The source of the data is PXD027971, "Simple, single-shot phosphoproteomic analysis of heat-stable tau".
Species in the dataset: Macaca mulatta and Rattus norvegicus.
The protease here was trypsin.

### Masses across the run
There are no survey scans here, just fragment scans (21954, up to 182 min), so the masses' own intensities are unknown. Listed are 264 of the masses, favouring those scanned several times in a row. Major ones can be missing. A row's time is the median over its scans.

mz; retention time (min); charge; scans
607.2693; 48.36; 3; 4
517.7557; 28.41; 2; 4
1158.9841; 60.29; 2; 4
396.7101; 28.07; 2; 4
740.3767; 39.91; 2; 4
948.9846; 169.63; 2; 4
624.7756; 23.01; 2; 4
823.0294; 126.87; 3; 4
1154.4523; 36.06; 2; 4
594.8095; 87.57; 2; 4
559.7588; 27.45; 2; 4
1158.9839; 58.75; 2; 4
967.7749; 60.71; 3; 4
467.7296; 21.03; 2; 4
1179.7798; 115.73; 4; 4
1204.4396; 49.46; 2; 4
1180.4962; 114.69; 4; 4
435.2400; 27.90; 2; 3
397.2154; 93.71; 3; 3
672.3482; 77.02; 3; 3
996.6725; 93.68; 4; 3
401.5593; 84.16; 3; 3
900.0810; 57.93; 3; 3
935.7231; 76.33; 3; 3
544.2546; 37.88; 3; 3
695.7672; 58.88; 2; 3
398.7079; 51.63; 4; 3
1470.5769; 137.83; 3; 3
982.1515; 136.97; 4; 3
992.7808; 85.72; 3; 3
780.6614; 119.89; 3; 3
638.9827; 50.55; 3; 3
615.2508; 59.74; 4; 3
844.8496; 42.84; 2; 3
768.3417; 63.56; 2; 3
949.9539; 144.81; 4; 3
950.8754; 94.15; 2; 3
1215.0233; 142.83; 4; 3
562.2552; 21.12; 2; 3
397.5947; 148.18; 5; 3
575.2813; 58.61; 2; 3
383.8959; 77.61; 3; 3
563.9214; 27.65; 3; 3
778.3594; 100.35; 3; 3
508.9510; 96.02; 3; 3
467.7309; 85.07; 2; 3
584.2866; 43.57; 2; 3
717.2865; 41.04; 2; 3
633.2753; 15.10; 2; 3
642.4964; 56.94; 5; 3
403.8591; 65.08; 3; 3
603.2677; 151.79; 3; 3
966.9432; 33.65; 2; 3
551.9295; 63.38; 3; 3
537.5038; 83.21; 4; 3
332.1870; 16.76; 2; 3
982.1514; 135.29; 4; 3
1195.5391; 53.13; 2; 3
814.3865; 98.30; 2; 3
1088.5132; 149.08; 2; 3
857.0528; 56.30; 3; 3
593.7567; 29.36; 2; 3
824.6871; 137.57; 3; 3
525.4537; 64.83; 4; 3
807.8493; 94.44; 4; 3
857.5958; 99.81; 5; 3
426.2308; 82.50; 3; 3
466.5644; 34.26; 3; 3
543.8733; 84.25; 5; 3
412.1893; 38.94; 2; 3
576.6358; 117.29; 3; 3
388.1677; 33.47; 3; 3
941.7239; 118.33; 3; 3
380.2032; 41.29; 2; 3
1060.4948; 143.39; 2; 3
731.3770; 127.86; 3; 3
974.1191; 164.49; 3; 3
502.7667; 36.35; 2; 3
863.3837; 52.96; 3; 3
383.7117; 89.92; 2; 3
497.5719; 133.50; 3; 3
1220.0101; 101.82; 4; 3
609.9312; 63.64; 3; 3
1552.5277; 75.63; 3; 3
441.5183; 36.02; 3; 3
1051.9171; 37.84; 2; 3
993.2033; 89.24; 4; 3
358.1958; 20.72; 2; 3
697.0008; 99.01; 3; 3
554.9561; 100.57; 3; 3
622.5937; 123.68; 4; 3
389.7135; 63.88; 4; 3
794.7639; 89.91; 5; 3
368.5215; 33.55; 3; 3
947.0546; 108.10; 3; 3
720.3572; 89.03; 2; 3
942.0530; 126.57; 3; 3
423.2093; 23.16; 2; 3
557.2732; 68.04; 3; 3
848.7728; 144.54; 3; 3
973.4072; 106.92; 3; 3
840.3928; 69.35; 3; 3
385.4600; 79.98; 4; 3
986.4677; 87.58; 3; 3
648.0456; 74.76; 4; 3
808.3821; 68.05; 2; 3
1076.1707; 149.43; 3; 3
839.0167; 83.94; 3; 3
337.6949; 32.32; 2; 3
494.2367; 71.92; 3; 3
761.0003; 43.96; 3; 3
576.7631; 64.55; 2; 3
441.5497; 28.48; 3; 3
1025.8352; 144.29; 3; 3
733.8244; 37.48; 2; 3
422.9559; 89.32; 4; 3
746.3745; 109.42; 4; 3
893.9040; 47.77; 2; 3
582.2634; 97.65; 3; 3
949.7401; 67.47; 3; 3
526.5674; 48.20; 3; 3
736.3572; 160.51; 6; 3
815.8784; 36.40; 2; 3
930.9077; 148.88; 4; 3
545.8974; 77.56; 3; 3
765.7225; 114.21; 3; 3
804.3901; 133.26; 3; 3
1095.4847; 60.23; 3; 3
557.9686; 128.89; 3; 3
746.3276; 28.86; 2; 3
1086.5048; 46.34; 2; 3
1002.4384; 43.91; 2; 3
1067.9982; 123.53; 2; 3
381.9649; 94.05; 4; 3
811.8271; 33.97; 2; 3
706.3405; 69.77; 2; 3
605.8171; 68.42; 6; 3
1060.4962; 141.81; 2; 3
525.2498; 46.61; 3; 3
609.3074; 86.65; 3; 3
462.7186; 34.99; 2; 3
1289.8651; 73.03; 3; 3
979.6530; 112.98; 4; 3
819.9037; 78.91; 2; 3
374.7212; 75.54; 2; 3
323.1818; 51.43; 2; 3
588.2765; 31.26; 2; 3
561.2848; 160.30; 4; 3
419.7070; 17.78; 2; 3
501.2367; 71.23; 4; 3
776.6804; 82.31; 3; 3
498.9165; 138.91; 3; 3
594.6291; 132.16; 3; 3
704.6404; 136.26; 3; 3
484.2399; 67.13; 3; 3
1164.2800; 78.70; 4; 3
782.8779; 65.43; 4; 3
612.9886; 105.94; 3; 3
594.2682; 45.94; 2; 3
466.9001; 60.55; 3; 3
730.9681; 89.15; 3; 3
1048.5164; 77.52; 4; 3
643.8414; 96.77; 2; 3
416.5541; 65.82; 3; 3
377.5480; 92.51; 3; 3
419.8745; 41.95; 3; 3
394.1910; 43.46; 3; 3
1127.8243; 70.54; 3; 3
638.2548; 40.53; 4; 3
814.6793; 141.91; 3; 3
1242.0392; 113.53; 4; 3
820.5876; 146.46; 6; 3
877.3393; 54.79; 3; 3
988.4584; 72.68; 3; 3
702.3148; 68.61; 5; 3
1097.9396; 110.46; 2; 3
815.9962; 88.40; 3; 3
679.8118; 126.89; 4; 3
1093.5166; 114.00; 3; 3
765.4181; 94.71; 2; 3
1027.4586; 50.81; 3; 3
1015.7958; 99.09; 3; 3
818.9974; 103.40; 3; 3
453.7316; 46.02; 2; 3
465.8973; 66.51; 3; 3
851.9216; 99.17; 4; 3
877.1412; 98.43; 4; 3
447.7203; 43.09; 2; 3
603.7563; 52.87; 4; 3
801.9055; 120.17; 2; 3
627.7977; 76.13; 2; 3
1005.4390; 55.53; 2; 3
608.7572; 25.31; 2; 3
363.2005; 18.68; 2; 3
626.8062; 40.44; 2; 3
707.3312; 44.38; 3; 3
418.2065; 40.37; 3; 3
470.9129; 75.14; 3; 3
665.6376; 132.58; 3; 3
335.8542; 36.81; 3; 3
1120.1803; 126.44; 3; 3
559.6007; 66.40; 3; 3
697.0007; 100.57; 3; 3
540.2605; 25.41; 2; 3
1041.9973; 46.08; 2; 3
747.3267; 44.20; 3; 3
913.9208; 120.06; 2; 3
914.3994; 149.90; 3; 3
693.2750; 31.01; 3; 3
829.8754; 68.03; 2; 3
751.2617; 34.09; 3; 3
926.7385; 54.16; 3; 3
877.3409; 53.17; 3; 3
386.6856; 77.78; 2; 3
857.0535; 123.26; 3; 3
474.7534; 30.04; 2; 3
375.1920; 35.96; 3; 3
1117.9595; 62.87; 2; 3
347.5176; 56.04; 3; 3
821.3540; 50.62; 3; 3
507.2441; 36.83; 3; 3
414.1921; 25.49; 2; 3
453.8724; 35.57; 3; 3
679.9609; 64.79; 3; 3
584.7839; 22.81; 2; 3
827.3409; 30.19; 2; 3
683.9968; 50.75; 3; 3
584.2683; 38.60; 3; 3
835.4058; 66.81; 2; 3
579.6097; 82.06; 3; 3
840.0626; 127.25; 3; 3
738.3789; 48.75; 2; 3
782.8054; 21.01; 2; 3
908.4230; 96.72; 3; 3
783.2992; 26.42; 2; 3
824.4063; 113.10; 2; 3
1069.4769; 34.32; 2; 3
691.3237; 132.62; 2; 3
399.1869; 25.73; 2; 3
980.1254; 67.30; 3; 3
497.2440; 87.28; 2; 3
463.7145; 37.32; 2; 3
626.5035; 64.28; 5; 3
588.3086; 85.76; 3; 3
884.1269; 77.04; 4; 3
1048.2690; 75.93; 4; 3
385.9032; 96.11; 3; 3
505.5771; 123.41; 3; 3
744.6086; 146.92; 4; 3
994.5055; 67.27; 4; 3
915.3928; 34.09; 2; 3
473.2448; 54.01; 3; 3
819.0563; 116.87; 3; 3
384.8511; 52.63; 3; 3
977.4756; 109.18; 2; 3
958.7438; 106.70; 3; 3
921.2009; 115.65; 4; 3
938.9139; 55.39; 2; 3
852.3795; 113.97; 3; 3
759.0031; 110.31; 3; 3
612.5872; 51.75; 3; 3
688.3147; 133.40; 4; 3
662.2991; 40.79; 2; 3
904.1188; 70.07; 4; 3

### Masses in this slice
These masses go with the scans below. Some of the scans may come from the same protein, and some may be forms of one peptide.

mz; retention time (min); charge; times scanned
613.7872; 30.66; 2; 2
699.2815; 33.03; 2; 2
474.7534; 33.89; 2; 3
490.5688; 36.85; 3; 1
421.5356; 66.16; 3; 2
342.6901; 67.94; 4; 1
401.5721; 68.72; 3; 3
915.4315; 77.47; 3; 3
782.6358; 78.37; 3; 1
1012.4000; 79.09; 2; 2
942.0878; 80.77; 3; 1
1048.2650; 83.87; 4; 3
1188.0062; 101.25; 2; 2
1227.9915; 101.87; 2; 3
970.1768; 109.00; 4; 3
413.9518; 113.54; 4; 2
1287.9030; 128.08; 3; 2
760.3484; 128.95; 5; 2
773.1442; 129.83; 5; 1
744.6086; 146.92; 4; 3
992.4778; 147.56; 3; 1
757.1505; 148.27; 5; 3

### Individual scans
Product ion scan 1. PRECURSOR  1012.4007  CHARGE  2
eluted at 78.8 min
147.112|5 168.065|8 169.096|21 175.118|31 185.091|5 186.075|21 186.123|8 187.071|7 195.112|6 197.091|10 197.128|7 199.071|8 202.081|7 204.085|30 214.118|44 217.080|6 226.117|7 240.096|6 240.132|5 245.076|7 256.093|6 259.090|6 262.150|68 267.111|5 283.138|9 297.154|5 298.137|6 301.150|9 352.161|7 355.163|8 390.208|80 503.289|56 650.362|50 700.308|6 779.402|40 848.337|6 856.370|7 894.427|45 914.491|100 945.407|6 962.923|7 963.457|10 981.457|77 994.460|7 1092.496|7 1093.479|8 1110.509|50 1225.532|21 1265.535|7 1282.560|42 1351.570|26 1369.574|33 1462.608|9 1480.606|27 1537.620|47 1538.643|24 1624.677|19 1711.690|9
Assignment: VNSSGES(ph)GDESDEFLQSR with an M+1 precursor
Assignment confidence: leaning
Next best: VNSS(ph)GESGDESDEFLQSR with an M+1 precursor (doubtful)
The fragments leave the site open.
Assigned peaks under the best match: 175.118: y1 | 186.123: a2 | 187.071: internal GE | 197.091: b2-NH3 | 199.071: internal ES-H2O | 202.081: internal NS | 214.118: b2 | 217.080: internal ES | 245.076: internal DE | 262.150: y2 | 283.138: b3-H2O | 301.150: b3 | 390.208: y3 | 503.289: y4 | 650.362: y5 | 779.402: y6 | 894.427: y7 | 963.457: y8-H2O | 981.457: y8 | 1092.496: y9-H2O | 1093.479: y9-NH3 | 1110.509: y9 | 1225.532: y10 | 1265.535: y11-NH3 | 1282.560: y11 | 1351.570: y12-H3PO4 | 1480.606: y13-H3PO4 | 1537.620: y14-H3PO4 | 1624.677: y15-H3PO4 | 1711.690: y16-H3PO4

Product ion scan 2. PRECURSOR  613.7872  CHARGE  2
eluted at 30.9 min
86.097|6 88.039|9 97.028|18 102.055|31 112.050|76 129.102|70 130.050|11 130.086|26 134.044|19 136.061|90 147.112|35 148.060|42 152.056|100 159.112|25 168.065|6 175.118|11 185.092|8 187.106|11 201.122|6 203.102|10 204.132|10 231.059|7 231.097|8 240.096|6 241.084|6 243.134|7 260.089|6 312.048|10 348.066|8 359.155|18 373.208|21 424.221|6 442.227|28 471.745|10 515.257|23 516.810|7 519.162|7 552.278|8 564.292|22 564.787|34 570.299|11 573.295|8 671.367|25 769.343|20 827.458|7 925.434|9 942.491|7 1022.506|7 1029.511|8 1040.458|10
Assignment: VSDGVTKS(ph)PEK
Assignment confidence: confident
Assigned peaks: 88.039: D immonium | 102.055: E immonium | 129.102: y1-H2O | 130.086: y1-NH3 | 147.112: y1 | 159.112: a2 | 187.106: b2 | 359.155: b4 | 373.208: y3 | 442.227: y4-H3PO4 | 471.745: y9-H3PO4(2+) | 515.257: y10-H3PO4(2+) | 564.787: precursor-H3PO4(2+) | 671.367: y6-H3PO4 | 769.343: y6 | 827.458: y8-H3PO4 | 925.434: y8 | 942.491: y9-H3PO4 | 1029.511: y10-H3PO4 | 1040.458: y9

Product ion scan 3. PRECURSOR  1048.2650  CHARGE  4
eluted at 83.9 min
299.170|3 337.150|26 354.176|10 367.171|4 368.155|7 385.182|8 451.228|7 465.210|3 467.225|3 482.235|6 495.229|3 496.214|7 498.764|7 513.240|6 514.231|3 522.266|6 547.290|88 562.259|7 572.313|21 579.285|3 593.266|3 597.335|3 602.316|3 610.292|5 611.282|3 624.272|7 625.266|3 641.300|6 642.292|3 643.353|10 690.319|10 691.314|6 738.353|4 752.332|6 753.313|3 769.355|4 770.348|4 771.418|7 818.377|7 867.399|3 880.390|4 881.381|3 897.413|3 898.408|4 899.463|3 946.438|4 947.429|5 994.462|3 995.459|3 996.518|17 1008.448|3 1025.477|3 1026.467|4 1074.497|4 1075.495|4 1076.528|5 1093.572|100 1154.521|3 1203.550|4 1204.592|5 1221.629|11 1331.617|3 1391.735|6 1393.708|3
Assignment: QPQPQQQQQQQQQQQQQQQQQGLGLQPPQQAPTQAR with an M+1 precursor
Assignment confidence: fairly confident
Assigned peaks: 299.170: internal QGL | 337.150: b3-NH3 | 354.176: b3 | 385.182: internal QQQ | 451.228: b4 | 482.235: internal QPQQ | 498.764: y9(2+) | 513.240: internal QQQQ | 522.266: internal PPQQA | 547.290: y10(2+) | 562.259: b5-NH3 | 572.313: y5 | 579.285: b5 | 602.316: y11-H2O(2+) | 610.292: internal PQQQQ | 643.353: y6 | 690.319: b6-NH3 | 738.353: internal PQQQQQ | 818.377: b7-NH3 | 899.463: y8 | 946.438: b8-NH3 | 996.518: y9 | 1074.497: b9-NH3 | 1075.495: b9-NH3 M+1 | 1093.572: y10 | 1221.629: y11 | 1391.735: y13

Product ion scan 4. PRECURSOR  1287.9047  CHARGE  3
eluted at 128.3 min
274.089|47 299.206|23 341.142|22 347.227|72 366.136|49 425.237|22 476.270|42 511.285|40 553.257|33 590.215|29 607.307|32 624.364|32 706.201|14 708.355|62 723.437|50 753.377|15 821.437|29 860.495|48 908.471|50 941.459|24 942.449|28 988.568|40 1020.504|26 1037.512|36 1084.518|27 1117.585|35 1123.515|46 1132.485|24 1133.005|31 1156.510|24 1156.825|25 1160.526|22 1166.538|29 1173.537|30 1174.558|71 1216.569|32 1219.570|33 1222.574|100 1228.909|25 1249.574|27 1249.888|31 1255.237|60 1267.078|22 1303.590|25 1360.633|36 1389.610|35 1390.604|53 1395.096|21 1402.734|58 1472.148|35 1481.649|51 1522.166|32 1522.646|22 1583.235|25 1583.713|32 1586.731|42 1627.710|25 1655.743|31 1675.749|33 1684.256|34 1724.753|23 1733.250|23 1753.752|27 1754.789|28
Assignment: VAKPDLVHQEAVDKEESYES(ph)S(ph)GEHESLTMESLK
Assignment confidence: tentative
Next best: VAKPDLVHQEAVDKEES(ph)YESS(ph)GEHESLTMESLK (doubtful); VAKPDLVHQEAVDKEESY(ph)ESS(ph)GEHESLTMESLK (doubtful); VAKPDLVHQEAVDKEES(ph)YES(ph)SGEHESLTMESLK (doubtful)
The fragments leave the site open.
Assigned peaks under the best match: 299.206: b3 | 347.227: y3 | 425.237: internal PDLV | 476.270: y4 | 511.285: b5 | 607.307: y5 | 624.364: b6 | 708.355: y6 | 723.437: b7 | 821.437: y7 | 860.495: b8 | 908.471: y8 | 1037.512: y9 | 1084.518: b19(2+) | 1117.585: b10 | 1174.558: y10 | 1255.237: precursor-H3PO4(3+) | 1360.633: y12 | 1402.734: b13 | 1733.250: y30-H3PO4(2+)

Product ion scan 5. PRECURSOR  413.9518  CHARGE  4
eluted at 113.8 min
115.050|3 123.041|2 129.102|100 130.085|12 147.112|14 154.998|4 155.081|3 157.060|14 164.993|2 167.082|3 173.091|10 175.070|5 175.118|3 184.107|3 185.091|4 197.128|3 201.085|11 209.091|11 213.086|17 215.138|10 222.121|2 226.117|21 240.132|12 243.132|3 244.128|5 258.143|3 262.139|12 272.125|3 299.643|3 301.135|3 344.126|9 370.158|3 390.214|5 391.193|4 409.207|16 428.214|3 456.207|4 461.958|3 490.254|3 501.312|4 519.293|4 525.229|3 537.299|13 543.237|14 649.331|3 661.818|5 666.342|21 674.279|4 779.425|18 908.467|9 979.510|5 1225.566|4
Assignment: SDKPDMAEIEKFDK
Assignment confidence: confident
Assigned peaks: 129.102: y1-H2O | 130.085: y1-NH3 | 147.112: y1 | 173.091: internal AE-CO | 175.070: a2 | 185.091: internal PD-CO | 201.085: internal AE | 213.086: internal PD | 215.138: internal EI-CO | 240.132: internal EK-H2O | 243.132: internal EI | 244.128: y2-H2O | 258.143: internal EK | 262.139: y2 | 272.125: b5(2+) | 344.126: internal PDM | 390.214: y6(2+) | 391.193: y3-H2O | 409.207: y3 | 428.214: b4 | 456.207: internal DKPD | 490.254: y8(2+) | 519.293: y4-H2O | 525.229: b5-H2O | 537.299: y4 | 543.237: b5 | 661.818: y11(2+) | 666.342: y5 | 674.279: b6 | 779.425: y6 | 908.467: y7 | 979.510: y8 | 1225.566: y10

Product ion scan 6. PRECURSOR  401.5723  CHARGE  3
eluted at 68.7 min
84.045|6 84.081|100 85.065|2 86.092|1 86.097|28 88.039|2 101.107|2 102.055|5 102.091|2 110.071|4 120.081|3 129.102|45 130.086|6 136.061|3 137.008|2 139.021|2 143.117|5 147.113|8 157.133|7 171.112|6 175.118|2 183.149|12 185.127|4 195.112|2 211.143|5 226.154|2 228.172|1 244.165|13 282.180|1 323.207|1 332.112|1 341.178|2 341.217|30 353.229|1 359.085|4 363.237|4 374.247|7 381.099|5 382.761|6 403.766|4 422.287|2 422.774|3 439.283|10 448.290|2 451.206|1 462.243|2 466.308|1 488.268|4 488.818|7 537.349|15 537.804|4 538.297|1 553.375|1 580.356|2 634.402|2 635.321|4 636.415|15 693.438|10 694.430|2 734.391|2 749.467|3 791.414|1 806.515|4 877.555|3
Assignment: KVAIIRT(ph)PPK
Assignment confidence: confident
Assigned peaks: 84.081: K-NH3 immonium | 86.097: L/I immonium | 101.107: a1 | 129.102: y1-H2O | 130.086: y1-NH3 | 147.113: y1 | 171.112: y3(2+) | 211.143: b2-NH3 | 226.154: y2-H2O | 228.172: b2 | 244.165: y2 | 282.180: b3-NH3 | 323.207: y3-H2O | 341.217: y3 | 382.761: b7-H3PO4(2+) | 403.766: y7-H3PO4(2+) | 439.283: y8-H3PO4(2+) | 451.206: internal IRT(ph) | 488.268: y8(2+) | 488.818: y9-H3PO4(2+) | 537.804: y9(2+) | 580.356: y5-H3PO4 | 693.438: y6-H3PO4 | 791.414: y6 | 806.515: y7-H3PO4 | 877.555: y8-H3PO4

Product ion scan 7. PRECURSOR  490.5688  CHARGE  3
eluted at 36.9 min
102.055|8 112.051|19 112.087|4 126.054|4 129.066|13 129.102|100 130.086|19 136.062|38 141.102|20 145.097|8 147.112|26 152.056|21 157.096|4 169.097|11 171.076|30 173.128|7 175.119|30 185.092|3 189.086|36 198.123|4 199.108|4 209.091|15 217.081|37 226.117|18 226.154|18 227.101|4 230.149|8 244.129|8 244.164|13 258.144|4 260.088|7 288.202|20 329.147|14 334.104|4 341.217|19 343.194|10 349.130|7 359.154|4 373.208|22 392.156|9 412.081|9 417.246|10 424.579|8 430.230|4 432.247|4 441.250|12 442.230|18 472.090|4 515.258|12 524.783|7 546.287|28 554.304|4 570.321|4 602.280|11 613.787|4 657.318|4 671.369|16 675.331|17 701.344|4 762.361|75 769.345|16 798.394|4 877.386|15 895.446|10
Relative to scan 2, the neutral mass is about 243.12 Da heavier. Shared peaks include scan 2's y1, y3 and y6. Moved by the same mass: scan 2's b2 to 430.230 (b4 here), b4 to 602.280 (b6 here).
Assignment: DKVSDGVTKS(ph)PEK
Assignment confidence: confident
Assigned peaks: 102.055: E immonium | 129.102: y1-H2O | 130.086: y1-NH3 | 147.112: y1 | 226.117: b2-H2O | 227.101: b2-NH3 | 244.129: b2 | 258.144: y2-H2O | 260.088: internal SDG | 343.194: b3 | 359.154: internal VSDG | 373.208: y3 | 430.230: b4 | 442.230: y4-H3PO4 | 515.258: y10-H3PO4(2+) | 570.321: y5-H3PO4 | 602.280: b6 | 613.787: y11(2+) | 671.369: y6-H3PO4 | 701.344: b7 | 769.345: y6

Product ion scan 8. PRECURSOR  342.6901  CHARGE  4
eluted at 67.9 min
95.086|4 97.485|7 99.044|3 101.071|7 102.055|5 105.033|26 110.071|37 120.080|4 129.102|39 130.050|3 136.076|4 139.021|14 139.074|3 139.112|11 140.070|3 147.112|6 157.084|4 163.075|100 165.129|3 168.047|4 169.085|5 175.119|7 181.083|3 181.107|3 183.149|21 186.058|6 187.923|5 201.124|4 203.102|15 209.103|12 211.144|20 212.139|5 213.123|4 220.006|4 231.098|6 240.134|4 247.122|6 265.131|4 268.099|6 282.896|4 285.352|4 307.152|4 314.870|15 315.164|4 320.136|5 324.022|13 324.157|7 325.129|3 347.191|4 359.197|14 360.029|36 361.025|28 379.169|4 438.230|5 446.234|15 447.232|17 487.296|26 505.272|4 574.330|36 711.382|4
Assignment: KTEVQAHSPSRK
Assignment confidence: fairly confident
Assigned peaks: 101.071: Q immonium | 102.055: E immonium | 110.071: H immonium | 129.102: y1-H2O | 147.112: y1 | 212.139: b2-H2O | 213.123: b2-NH3 | 347.191: y6-H2O(2+) | 359.197: b3 | 447.232: y8-NH3(2+) | 487.296: y4 | 505.272: y9(2+) | 574.330: y5 | 711.382: y6

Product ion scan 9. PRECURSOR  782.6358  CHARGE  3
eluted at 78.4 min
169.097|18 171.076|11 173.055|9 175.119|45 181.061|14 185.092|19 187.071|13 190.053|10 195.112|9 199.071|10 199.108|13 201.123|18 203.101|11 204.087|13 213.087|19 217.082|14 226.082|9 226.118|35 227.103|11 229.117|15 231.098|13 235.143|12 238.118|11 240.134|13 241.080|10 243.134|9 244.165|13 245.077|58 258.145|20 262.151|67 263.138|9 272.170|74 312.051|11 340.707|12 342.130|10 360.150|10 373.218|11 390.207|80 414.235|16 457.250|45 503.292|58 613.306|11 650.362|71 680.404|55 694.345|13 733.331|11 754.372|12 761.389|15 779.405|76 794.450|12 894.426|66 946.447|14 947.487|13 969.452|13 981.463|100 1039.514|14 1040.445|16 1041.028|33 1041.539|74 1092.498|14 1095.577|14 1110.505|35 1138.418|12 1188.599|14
Assignment: SRVNS(ph)SGES(ph)GDESDEFLQSR
Assignment confidence: tentative
Next best: SRVNSS(ph)GES(ph)GDESDEFLQSR (doubtful); SRVNS(ph)S(ph)GESGDESDEFLQSR (doubtful)
The fragments leave the site open.
Assigned peaks under the best match: 173.055: internal GD | 175.119: y1 | 187.071: internal GE | 199.071: internal ES-H2O | 217.082: internal ES | 245.077: internal DE | 262.151: y2 | 390.207: y3 | 457.250: b4 | 503.292: y4 | 613.306: b6-H3PO4 | 650.362: y5 | 761.389: y6-H2O | 779.405: y6 | 894.426: y7 | 981.463: y8 | 1092.498: y9-H2O | 1110.505: y9 | 1138.418: b11-H3PO4

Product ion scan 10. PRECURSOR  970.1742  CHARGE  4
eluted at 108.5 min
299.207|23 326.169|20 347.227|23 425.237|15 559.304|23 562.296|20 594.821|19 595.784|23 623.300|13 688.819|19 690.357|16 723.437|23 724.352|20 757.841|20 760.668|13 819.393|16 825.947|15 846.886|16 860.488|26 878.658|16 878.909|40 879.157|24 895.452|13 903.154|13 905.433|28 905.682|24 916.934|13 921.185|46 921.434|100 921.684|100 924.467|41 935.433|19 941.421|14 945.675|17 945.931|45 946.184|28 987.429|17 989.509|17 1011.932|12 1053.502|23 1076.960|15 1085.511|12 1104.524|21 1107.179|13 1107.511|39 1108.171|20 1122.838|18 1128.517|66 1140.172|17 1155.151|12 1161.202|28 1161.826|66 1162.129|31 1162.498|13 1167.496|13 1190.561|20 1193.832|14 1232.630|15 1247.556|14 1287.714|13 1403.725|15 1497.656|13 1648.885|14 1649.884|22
Assignment: VAKPDLVHQEAVDKEES(ph)YES(ph)SGEHESLTM(ox)ESLK
Assignment confidence: doubtful
Next best: VAKPDLVHQEAVDKEES(ph)YESS(ph)GEHESLTM(ox)ESLK (doubtful); VAKPDLVHQEAVDKEESYES(ph)S(ph)GEHESLTM(ox)ESLK (doubtful); VAKPDLVHQEAVDKEES(ph)Y(ph)ESSGEHESLTM(ox)ESLK (doubtful)
The fragments leave the site open.
Assigned peaks under the best match: 299.207: b3 | 326.169: internal PDL | 347.227: y3 | 425.237: internal PDLV | 559.304: b10(2+) | 562.296: internal PDLVH | 594.821: b11(2+) | 595.784: y10(2+) | 623.300: y5 | 688.819: y12(2+) | 690.357: internal PDLVHQ | 723.437: b7 | 724.352: y6 | 860.488: b8 | 924.467: y8 | 945.675: precursor-H3PO4(4+) | 945.931: precursor-H3PO4(4+) M+1 | 946.184: precursor-H3PO4(4+) M+2 | 989.509: y9-CH4SO | 1053.502: y9 | 1190.561: y10 | 1193.832: y30(3+) | 1287.714: b12

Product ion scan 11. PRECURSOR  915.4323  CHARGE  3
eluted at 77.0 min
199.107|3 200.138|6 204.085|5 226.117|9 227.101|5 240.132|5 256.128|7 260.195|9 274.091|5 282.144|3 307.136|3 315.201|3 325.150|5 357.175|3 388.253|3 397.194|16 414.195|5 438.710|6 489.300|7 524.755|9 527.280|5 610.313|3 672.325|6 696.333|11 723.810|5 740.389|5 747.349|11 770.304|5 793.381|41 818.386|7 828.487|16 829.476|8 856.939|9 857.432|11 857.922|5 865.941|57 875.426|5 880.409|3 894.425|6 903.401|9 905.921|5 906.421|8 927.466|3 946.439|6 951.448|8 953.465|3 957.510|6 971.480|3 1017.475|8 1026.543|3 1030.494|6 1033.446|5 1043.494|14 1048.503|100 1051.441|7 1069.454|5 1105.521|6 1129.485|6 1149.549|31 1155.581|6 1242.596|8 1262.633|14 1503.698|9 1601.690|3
Assignment: AGKSGTST(ph)PTTPGSTAITPGTPPSYSSR
Assignment confidence: doubtful
Next best: AGKSGTS(ph)TPTTPGSTAITPGTPPSYSSR (doubtful); AGKS(ph)GTSTPTTPGSTAITPGTPPSYSSR (doubtful); AGKSGT(ph)STPTTPGSTAITPGTPPSYSSR (doubtful)
The fragments leave the site open.
Assigned peaks under the best match: 199.107: internal PT | 240.132: b3-NH3 | 256.128: internal TPG | 282.144: internal PPS | 357.175: internal TTPG | 397.194: y7(2+) | 414.195: internal PGSTA | 438.710: y8-H2O(2+) | 524.755: y10(2+) | 527.280: internal PGSTAI | 672.325: b8-H3PO4 | 696.333: y6 | 770.304: b8 | 793.381: y7 | 894.425: y8 | 927.466: b21-H3PO4(2+) | 951.448: y9 | 971.480: b11-H3PO4 | 1030.494: y10-H2O | 1048.503: y10 | 1051.441: b11-H2O | 1069.454: b11 | 1149.549: y11 | 1262.633: y12

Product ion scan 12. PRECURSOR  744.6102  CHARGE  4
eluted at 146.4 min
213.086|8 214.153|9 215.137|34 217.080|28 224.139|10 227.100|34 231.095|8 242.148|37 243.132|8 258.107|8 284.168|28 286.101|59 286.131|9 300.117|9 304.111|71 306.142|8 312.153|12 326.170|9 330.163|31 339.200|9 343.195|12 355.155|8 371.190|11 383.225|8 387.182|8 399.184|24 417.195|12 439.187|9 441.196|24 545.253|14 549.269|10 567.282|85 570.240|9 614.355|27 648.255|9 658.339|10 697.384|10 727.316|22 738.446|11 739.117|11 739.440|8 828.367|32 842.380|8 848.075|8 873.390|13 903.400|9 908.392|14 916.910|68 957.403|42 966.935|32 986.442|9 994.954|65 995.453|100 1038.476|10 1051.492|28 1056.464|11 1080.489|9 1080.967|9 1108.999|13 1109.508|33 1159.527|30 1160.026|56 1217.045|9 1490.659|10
Assignment: SDTLQITDLGVSGAREEFVETC(cam)PGEHK
Assignment confidence: confident
Assigned peaks: 213.086: internal ET-H2O | 214.153: internal LQ-CO | 215.137: internal TL | 217.080: internal DT | 231.095: internal ET | 242.148: internal LQ | 284.168: y2 | 286.101: b3-H2O | 304.111: b3 | 312.153: internal DTL-H2O | 330.163: internal DTL | 343.195: internal TLQ | 355.155: y6-H2O(2+) | 387.182: internal TDLG | 399.184: b4-H2O | 417.195: b4 | 545.253: b5 | 549.269: y5-H2O | 567.282: y5 | 658.339: b6 | 727.316: y6 | 828.367: y7 | 873.390: y15(2+) | 908.392: y16-NH3(2+) | 916.910: y16(2+) | 957.403: y8 | 986.442: y18-NH3(2+) | 994.954: y18(2+) | 995.453: y18(2+) M+1 | 1038.476: y9-H2O | 1051.492: y19(2+) | 1056.464: y9 | 1108.999: y20(2+) | 1109.508: y20(2+) M+1 | 1159.527: y21(2+) | 1160.026: y21(2+) M+1

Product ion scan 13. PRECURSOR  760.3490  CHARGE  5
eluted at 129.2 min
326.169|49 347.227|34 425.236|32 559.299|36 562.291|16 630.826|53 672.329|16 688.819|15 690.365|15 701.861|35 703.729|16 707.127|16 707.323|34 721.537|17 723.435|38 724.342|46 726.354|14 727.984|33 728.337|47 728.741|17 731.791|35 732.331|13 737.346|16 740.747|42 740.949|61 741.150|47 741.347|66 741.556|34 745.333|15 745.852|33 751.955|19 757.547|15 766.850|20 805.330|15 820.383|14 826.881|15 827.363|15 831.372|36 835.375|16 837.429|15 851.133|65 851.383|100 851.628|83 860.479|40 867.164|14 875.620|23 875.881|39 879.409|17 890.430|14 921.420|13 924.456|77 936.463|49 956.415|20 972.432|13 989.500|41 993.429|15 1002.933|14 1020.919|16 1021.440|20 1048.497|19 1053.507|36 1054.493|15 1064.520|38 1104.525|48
Assignment: VAKPDLVHQEAVDKEESYES(ph)SGEHESLTM(ox)ESLK
Assignment confidence: leaning
Next best: VAKPDLVHQEAVDKEESYESS(ph)GEHESLTM(ox)ESLK (doubtful); VAKPDLVHQEAVDKEES(ph)YESSGEHESLTM(ox)ESLK (doubtful)
The fragments leave the site open.
Assigned peaks under the best match: 326.169: internal PDL | 347.227: y3 | 425.236: internal PDLV | 559.299: b10(2+) | 562.291: internal PDLVH | 688.819: y12(2+) | 701.861: b13(2+) | 707.323: y6-NH3 | 723.435: b7 | 724.342: y6 | 732.331: y13(2+) | 740.747: precursor-H3PO4(5+) | 740.949: precursor-H3PO4(5+) M+1 | 741.150: precursor-H3PO4(5+) M+2 | 741.347: precursor-H3PO4(5+) M+3 | 766.850: y14-H3PO4(2+) | 831.372: y15-H3PO4(2+) | 837.429: y7 | 860.479: b8 | 924.456: y8 | 956.415: y17-H3PO4(2+) | 989.500: y9-CH4SO | 1020.919: y18-H3PO4(2+) | 1053.507: y9

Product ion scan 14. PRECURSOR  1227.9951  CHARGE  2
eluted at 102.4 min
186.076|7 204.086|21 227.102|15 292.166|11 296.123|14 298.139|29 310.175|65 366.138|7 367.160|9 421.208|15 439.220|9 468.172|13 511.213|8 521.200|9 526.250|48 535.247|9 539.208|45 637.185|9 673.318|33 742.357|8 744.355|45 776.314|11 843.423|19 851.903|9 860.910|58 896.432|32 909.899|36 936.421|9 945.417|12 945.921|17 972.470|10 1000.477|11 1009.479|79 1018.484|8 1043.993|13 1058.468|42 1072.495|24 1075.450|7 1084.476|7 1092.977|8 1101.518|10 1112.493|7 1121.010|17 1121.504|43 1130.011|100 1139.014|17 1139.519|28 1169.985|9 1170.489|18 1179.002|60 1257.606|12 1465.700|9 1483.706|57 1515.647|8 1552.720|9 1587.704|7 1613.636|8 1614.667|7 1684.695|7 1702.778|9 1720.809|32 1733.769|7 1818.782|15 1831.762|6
Assignment: DGS(ph)PEAPAS(ph)PEREEVAFSEYK
Assignment confidence: confident
Assigned peaks: 227.102: internal PE | 292.166: y2-H2O | 298.139: internal PEA | 310.175: y2 | 421.208: y3-H2O | 439.220: y3 | 468.172: b5-H3PO4 | 526.250: y4 | 539.208: b6-H3PO4 | 637.185: b6 | 673.318: y5 | 742.357: y12(2+) | 744.355: y6 | 843.423: y7 | 860.910: y15-H3PO4(2+) | 896.432: y16-H3PO4(2+) | 909.899: y15(2+) | 936.421: y16-H2O(2+) | 945.417: y16(2+) | 945.921: y16(2+) M+1 | 972.470: y8 | 1009.479: y18-H3PO4(2+) | 1058.468: y18(2+) | 1084.476: y9-NH3 | 1092.977: y19-H3PO4(2+) | 1101.518: y9 | 1179.002: precursor-H3PO4(2+) | 1257.606: y10 | 1465.700: y12-H2O | 1483.706: y12 | 1552.720: y13-H3PO4 | 1613.636: b15-H3PO4 | 1684.695: b16-H3PO4 | 1720.809: y15-H3PO4 | 1818.782: y15 | 1831.762: b17-H3PO4

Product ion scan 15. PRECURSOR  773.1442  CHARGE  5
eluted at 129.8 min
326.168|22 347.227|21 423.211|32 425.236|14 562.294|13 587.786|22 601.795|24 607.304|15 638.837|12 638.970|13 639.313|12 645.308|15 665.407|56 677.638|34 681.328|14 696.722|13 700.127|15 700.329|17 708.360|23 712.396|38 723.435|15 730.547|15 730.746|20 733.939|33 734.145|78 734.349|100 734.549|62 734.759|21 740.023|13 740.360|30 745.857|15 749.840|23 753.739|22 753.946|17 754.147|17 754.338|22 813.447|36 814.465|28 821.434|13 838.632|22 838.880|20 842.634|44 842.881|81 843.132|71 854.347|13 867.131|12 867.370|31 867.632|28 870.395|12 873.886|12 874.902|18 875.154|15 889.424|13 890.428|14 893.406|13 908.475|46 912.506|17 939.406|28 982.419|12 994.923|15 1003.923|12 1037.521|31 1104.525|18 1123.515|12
Assignment: VAKPDLVHQEAVDKEES(ph)YES(ph)SGEHESLTMESLK
Assignment confidence: doubtful
Next best: VAKPDLVHQEAVDKEESYES(ph)S(ph)GEHESLTMESLK (doubtful); VAKPDLVHQEAVDKEES(ph)YESS(ph)GEHESLTMESLK (doubtful); VAKPDLVHQEAVDKEES(ph)Y(ph)ESSGEHESLTMESLK (doubtful)
The fragments leave the site open.
Assigned peaks under the best match: 347.227: y3 | 587.786: y10(2+) | 607.304: y5 | 708.360: y6 | 723.435: b7 | 821.434: y7 | 908.475: y8 | 1037.521: y9

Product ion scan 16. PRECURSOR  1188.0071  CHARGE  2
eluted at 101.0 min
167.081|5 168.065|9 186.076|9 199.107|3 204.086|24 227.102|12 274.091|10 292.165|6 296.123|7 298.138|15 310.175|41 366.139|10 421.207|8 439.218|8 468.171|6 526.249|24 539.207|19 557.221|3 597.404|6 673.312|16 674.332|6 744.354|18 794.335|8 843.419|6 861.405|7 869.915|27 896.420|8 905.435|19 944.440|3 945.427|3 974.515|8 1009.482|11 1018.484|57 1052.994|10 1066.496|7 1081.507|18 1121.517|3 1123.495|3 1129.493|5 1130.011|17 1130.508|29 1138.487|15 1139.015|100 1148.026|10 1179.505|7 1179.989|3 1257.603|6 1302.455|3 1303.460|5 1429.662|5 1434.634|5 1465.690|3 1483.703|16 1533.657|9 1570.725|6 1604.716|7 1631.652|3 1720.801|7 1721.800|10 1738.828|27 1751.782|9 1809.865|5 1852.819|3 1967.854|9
Compared with scan 14, this peptide measures about 79.98 Da lighter. Recurring here: that scan's y2, y3, y4, y5, y6, y7, y10 and y12. Shifted by that mass, divided by the ion's charge: that scan's y15 to 1738.828, y15(2+) to 869.915, y16(2+) to 905.435, y18(2+) to 1018.484.
Assignment: DGS(ph)PEAPASPEREEVAFSEYK
Assignment confidence: confident
Assigned peaks: 199.107: internal PE-CO | 227.102: internal PE | 292.165: y2-H2O | 298.138: internal PEA | 310.175: y2 | 421.207: y3-H2O | 439.218: y3 | 468.171: b5-H3PO4 | 526.249: y4 | 539.207: b6-H3PO4 | 673.312: y5 | 744.354: y6 | 794.335: b9-H3PO4 | 843.419: y7 | 861.405: y15-NH3(2+) | 869.915: y15(2+) | 896.420: y16-H2O(2+) | 905.435: y16(2+) | 1009.482: y18-H2O(2+) | 1018.484: y18(2+) | 1052.994: y19-H3PO4(2+) | 1081.507: y20-H3PO4(2+) | 1139.015: precursor-H3PO4(2+) | 1179.505: precursor-NH3(2+) | 1257.603: y10 | 1465.690: y12-H2O | 1483.703: y12 | 1570.725: y13 | 1604.716: b16-H3PO4 | 1631.652: b15 | 1720.801: y15-H2O | 1721.800: y15-NH3 | 1738.828: y15 | 1751.782: b17-H3PO4 | 1809.865: y16 | 1967.854: b19-H3PO4

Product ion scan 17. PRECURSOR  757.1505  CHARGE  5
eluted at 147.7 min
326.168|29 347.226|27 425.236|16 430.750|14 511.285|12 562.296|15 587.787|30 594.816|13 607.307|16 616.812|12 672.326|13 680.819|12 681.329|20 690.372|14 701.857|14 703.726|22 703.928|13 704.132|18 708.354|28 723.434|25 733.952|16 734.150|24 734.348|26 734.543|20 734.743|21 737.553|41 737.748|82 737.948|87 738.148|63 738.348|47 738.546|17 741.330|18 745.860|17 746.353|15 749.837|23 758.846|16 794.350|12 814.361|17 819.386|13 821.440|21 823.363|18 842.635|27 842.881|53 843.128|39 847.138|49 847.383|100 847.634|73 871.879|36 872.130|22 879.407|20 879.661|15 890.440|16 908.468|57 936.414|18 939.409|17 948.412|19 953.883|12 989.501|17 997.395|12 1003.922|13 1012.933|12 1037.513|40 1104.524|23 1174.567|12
Assignment: VAKPDLVHQEAVDKEESYES(ph)SGEHESLTMESLK
Assignment confidence: tentative
Next best: VAKPDLVHQEAVDKEESYESS(ph)GEHESLTMESLK (tentative)
The fragments leave the site open.
Assigned peaks under the best match: 326.168: internal PDL | 347.226: y3 | 425.236: internal PDLV | 430.750: b8(2+) | 511.285: b5 | 562.296: internal PDLVH | 587.787: y10(2+) | 594.816: b11(2+) | 607.307: y5 | 680.819: y12(2+) | 701.857: b13(2+) | 708.354: y6 | 723.434: b7 | 737.553: precursor-H3PO4(5+) | 737.748: precursor-H3PO4(5+) M+1 | 737.948: precursor-H3PO4(5+) M+2 | 738.148: precursor-H3PO4(5+) M+3 | 758.846: y14-H3PO4(2+) | 821.440: y7 | 823.363: y15-H3PO4(2+) | 908.468: y8 | 948.412: y17-H3PO4(2+) | 953.883: y16(2+) | 997.395: y17(2+) | 1012.933: y18-H3PO4(2+) | 1037.513: y9 | 1174.567: y10

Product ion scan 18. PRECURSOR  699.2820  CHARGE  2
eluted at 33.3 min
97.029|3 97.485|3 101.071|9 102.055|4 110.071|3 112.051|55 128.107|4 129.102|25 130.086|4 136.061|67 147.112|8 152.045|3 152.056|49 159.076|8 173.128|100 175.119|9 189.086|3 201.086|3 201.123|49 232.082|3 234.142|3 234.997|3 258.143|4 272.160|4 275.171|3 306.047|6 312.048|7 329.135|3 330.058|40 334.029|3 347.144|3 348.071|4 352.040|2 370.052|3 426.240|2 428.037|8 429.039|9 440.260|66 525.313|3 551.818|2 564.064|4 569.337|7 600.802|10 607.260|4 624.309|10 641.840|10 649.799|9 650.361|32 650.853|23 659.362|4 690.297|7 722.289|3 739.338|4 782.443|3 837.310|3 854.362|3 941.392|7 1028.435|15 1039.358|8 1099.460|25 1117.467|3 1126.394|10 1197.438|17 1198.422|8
Assignment: TVASSDDDS(ph)PPAR
Assignment confidence: confident
Assigned peaks: 159.076: internal AS | 173.128: a2 | 175.119: y1 | 201.123: b2 | 258.143: internal VAS | 272.160: b3 | 440.260: y4 | 607.260: y5 | 624.309: y6-H3PO4 | 722.289: y6 | 739.338: y7-H3PO4 | 837.310: y7 | 854.362: y8-H3PO4 | 941.392: y9-H3PO4 | 1028.435: y10-H3PO4 | 1039.358: y9 | 1099.460: y11-H3PO4 | 1126.394: y10 | 1197.438: y11

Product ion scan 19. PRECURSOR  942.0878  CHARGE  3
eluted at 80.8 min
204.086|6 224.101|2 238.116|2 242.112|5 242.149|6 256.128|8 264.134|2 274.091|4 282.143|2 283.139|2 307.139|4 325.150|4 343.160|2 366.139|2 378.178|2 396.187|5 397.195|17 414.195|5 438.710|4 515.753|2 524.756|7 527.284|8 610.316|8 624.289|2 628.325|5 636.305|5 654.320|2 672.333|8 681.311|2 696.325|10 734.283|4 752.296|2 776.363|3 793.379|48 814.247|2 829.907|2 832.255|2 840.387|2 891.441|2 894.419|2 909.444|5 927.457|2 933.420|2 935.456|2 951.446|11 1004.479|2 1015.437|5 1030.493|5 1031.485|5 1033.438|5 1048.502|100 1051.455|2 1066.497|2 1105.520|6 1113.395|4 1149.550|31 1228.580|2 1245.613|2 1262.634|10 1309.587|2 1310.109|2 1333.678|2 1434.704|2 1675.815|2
Assignment: AGKS(ph)GTSTPTT(ph)PGSTAITPGTPPSYSSR
Assignment confidence: doubtful
Next best: AGKSGTST(ph)PTT(ph)PGSTAITPGTPPSYSSR (doubtful); AGKSGTS(ph)TPTT(ph)PGSTAITPGTPPSYSSR (doubtful); AGKSGT(ph)STPTT(ph)PGSTAITPGTPPSYSSR (doubtful)
The fragments leave the site open.
Assigned peaks under the best match: 224.101: internal PGS-H2O | 238.116: internal TPG-H2O | 242.112: internal PGS | 256.128: internal TPG | 264.134: internal PPS-H2O | 282.143: internal PPS | 343.160: internal PGST | 397.195: y7(2+) | 414.195: internal PGSTA | 438.710: y8-H2O(2+) | 515.753: y10-H2O(2+) | 524.756: y10(2+) | 527.284: internal PGSTAI | 672.333: b8-H3PO4 | 696.325: y6 | 752.296: b8-H2O | 776.363: y7-NH3 | 793.379: y7 | 829.907: y17-NH3(2+) | 894.419: y8 | 951.446: y9 | 1030.493: y10-H2O | 1031.485: y10-NH3 | 1048.502: y10 | 1051.455: b11-H3PO4 | 1149.550: y11 | 1245.613: y12-NH3 | 1262.634: y12 | 1333.678: y13 | 1434.704: y14 | 1675.815: y17

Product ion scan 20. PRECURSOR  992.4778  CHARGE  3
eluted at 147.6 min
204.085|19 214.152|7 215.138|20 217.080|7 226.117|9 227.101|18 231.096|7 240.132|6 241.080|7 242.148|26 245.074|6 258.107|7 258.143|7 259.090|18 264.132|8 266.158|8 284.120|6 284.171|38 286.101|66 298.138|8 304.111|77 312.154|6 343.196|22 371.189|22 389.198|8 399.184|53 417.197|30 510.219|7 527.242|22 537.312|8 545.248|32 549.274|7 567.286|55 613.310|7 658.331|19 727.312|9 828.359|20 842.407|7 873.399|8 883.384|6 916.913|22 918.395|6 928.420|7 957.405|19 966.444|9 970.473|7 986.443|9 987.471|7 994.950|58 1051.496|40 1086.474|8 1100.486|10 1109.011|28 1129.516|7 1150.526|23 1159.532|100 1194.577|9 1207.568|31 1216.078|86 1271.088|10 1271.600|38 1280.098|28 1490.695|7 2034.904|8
The same neutral mass as scan 12, at another charge. Shared peaks include that scan's y7, y8, y15(2+), y16(2+), y18(2+), y19(2+), y20(2+) and y21(2+).
Assignment: SDTLQITDLGVSGAREEFVETC(cam)PGEHK
Assignment confidence: confident
Assigned peaks: 214.152: internal LQ-CO | 215.138: internal TL | 217.080: internal DT | 231.096: internal ET | 241.080: internal EE-H2O | 242.148: internal LQ | 259.090: internal EE | 266.158: y2-H2O | 284.171: y2 | 286.101: b3-H2O | 304.111: b3 | 343.196: internal TLQ | 389.198: a4 | 399.184: b4-H2O | 417.197: b4 | 527.242: b5-H2O | 545.248: b5 | 549.274: y5-H2O | 567.286: y5 | 658.331: b6 | 727.312: y6 | 828.359: y7 | 873.399: y15(2+) | 916.913: y16(2+) | 957.405: y8 | 966.444: y17(2+) | 970.473: b9-NH3 | 986.443: y18-NH3(2+) | 994.950: y18(2+) | 1051.496: y19(2+) | 1100.486: y20-NH3(2+) | 1109.011: y20(2+) | 1150.526: y21-H2O(2+) | 1159.532: y21(2+) | 1207.568: y22-NH3(2+) | 1216.078: y22(2+) | 1271.088: y23-H2O(2+) | 1271.600: y23-NH3(2+) | 1280.098: y23(2+)

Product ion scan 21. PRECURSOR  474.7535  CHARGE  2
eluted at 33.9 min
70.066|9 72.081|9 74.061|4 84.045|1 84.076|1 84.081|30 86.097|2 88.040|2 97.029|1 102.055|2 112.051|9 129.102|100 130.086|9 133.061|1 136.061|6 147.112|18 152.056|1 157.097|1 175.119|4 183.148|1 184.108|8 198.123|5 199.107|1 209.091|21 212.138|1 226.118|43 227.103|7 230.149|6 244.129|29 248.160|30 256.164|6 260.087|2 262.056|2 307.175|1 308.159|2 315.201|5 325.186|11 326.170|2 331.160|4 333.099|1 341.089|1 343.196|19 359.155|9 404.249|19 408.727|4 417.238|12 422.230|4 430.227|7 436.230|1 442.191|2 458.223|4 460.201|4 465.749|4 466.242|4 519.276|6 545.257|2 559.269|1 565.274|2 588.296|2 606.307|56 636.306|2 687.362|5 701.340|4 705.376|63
Compared with scan 7, the neutral mass is about 521.19 Da lighter. Recurring here: scan 7's b2, b3, b4, b7 and y1. Moved by the same mass: that scan's y6 to 248.160 (y2 here).
Assignment: DKVSDGVTK
Assignment confidence: confident
Assigned peaks: 72.081: V immonium | 74.061: T immonium | 84.081: K-NH3 immonium | 88.040: a1 | 129.102: y1-H2O | 130.086: y1-NH3 | 147.112: y1 | 157.097: internal GV | 226.118: b2-H2O | 227.103: b2-NH3 | 230.149: y2-H2O | 244.129: b2 | 248.160: y2 | 260.087: internal SDG | 315.201: a3 | 325.186: b3-H2O | 326.170: b3-NH3 | 343.196: b3 | 359.155: internal VSDG | 404.249: y4 | 408.727: y8-NH3(2+) | 417.238: y8(2+) | 430.227: b4 | 465.749: precursor-H2O(2+) | 466.242: precursor-NH3(2+) | 519.276: y5 | 545.257: b5 | 588.296: y6-H2O | 606.307: y6 | 687.362: y7-H2O | 701.340: b7 | 705.376: y7

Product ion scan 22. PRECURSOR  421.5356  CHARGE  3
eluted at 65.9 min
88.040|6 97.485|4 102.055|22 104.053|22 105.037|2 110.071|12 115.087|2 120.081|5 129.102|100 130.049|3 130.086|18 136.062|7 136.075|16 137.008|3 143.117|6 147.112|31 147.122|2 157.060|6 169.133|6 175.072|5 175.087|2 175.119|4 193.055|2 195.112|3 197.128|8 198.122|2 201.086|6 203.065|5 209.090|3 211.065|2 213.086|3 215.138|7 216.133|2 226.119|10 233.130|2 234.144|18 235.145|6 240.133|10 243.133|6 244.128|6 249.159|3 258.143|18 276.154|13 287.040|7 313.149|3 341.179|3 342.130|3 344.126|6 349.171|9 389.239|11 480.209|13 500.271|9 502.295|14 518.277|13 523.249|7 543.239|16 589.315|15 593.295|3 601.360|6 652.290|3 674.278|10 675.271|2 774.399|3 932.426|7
Compared with scan 5, the neutral mass is about 390.19 Da lighter. Recurring here: scan 5's b5, b6 and y1. Shifted by that mass: that scan's y5 to 276.154 (y2 here), y6 to 389.239 (y3 here), y7 to 518.277 (y4 here), y8 to 589.315 (y5 here).
Assignment: SDKPDMAEIEK
Assignment confidence: confident
Assigned peaks: 88.040: D immonium | 102.055: E immonium | 104.053: M immonium | 129.102: y1-H2O | 130.086: y1-NH3 | 147.112: y1 | 175.072: a2 | 203.065: b2 | 258.143: y2-H2O | 276.154: y2 | 313.149: b3-H2O | 341.179: internal DKP | 344.126: internal PDM | 389.239: y3 | 500.271: y4-H2O | 518.277: y4 | 543.239: b5 | 589.315: y5 | 674.278: b6 | 932.426: y8

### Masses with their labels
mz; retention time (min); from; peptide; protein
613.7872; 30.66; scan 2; VSDGVTKS(ph)PEK; Microtubule-associated protein (G7N8T0)
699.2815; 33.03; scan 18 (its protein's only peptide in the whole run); TVASSDDDS(ph)PPAR; BCL9 (rests on one peptide)
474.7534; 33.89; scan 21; DKVSDGVTK; Microtubule-associated protein (G7N8T0)
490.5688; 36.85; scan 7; DKVSDGVTKS(ph)PEK; Microtubule-associated protein (G7N8T0)
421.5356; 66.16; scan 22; SDKPDMAEIEK; Tmsb4x
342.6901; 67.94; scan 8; KTEVQAHSPSRK; Microtubule-associated protein (G7N8T0)
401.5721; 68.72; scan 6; KVAIIRT(ph)PPK; Microtubule-associated protein (G7N8T0)
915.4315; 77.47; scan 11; AGKSGTST(ph)PTTPGSTAITPGTPPSYSSR (site uncertain); Microtubule-associated protein (G7N8T0)
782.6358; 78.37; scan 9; SRVNS(ph)SGES(ph)GDESDEFLQSR (site uncertain); EIF5B
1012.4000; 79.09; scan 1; VNSSGES(ph)GDESDEFLQSR with an M+1 precursor (site uncertain); EIF5B
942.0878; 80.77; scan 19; AGKS(ph)GTSTPTT(ph)PGSTAITPGTPPSYSSR (only a guess); Microtubule-associated protein (G7N8T0), if the peptide is right
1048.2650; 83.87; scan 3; QPQPQQQQQQQQQQQQQQQQQGLGLQPPQQAPTQAR with an M+1 precursor; BSN
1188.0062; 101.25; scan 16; DGS(ph)PEAPASPEREEVAFSEYK; Microtubule-associated protein (G7N8T0)
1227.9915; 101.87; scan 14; DGS(ph)PEAPAS(ph)PEREEVAFSEYK; Microtubule-associated protein (G7N8T0)
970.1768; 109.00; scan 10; VAKPDLVHQEAVDKEES(ph)YES(ph)SGEHESLTM(ox)ESLK (only a guess); Microtubule-associated protein (G7N8T0), if the peptide is right
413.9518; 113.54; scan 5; SDKPDMAEIEKFDK; Tmsb4x
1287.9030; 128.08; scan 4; VAKPDLVHQEAVDKEESYES(ph)S(ph)GEHESLTMESLK (site uncertain); Microtubule-associated protein (G7N8T0)
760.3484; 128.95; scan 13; VAKPDLVHQEAVDKEESYES(ph)SGEHESLTM(ox)ESLK (site uncertain); Microtubule-associated protein (G7N8T0)
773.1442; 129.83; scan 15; VAKPDLVHQEAVDKEES(ph)YES(ph)SGEHESLTMESLK (only a guess); Microtubule-associated protein (G7N8T0), if the peptide is right
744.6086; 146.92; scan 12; SDTLQITDLGVSGAREEFVETC(cam)PGEHK; Microtubule-associated protein (G7N8T0)
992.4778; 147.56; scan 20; SDTLQITDLGVSGAREEFVETC(cam)PGEHK; Microtubule-associated protein (G7N8T0)
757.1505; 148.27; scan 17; VAKPDLVHQEAVDKEESYES(ph)SGEHESLTMESLK (site uncertain); Microtubule-associated protein (G7N8T0)

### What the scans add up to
- Scans 1 and 9: 2 peptides of Eukaryotic translation initiation factor 5B (EIF5B, A0A5F7ZUP7). These scans cover residues 178-197 of its 1221 residues.
- Scans 2, 4, 6, 7, 8, 11, 12, 13, 14, 16, 17, 20 and 21: 9 peptides of Microtubule-associated protein (EGK_04746, G7N8T0). These scans cover residues 1114-1146, 1252-1278, 1345-1365, 1473-1484, 1525-1537, 1585-1612 and 1643-1652 of its 1827 residues. Scans 10, 15 and 19 may belong here too.
- Scans 5 and 22: 2 peptides of Thymosin beta-4 (Tmsb4x, P62329, Rattus norvegicus). These scans cover residues 2-15 of its 44 residues.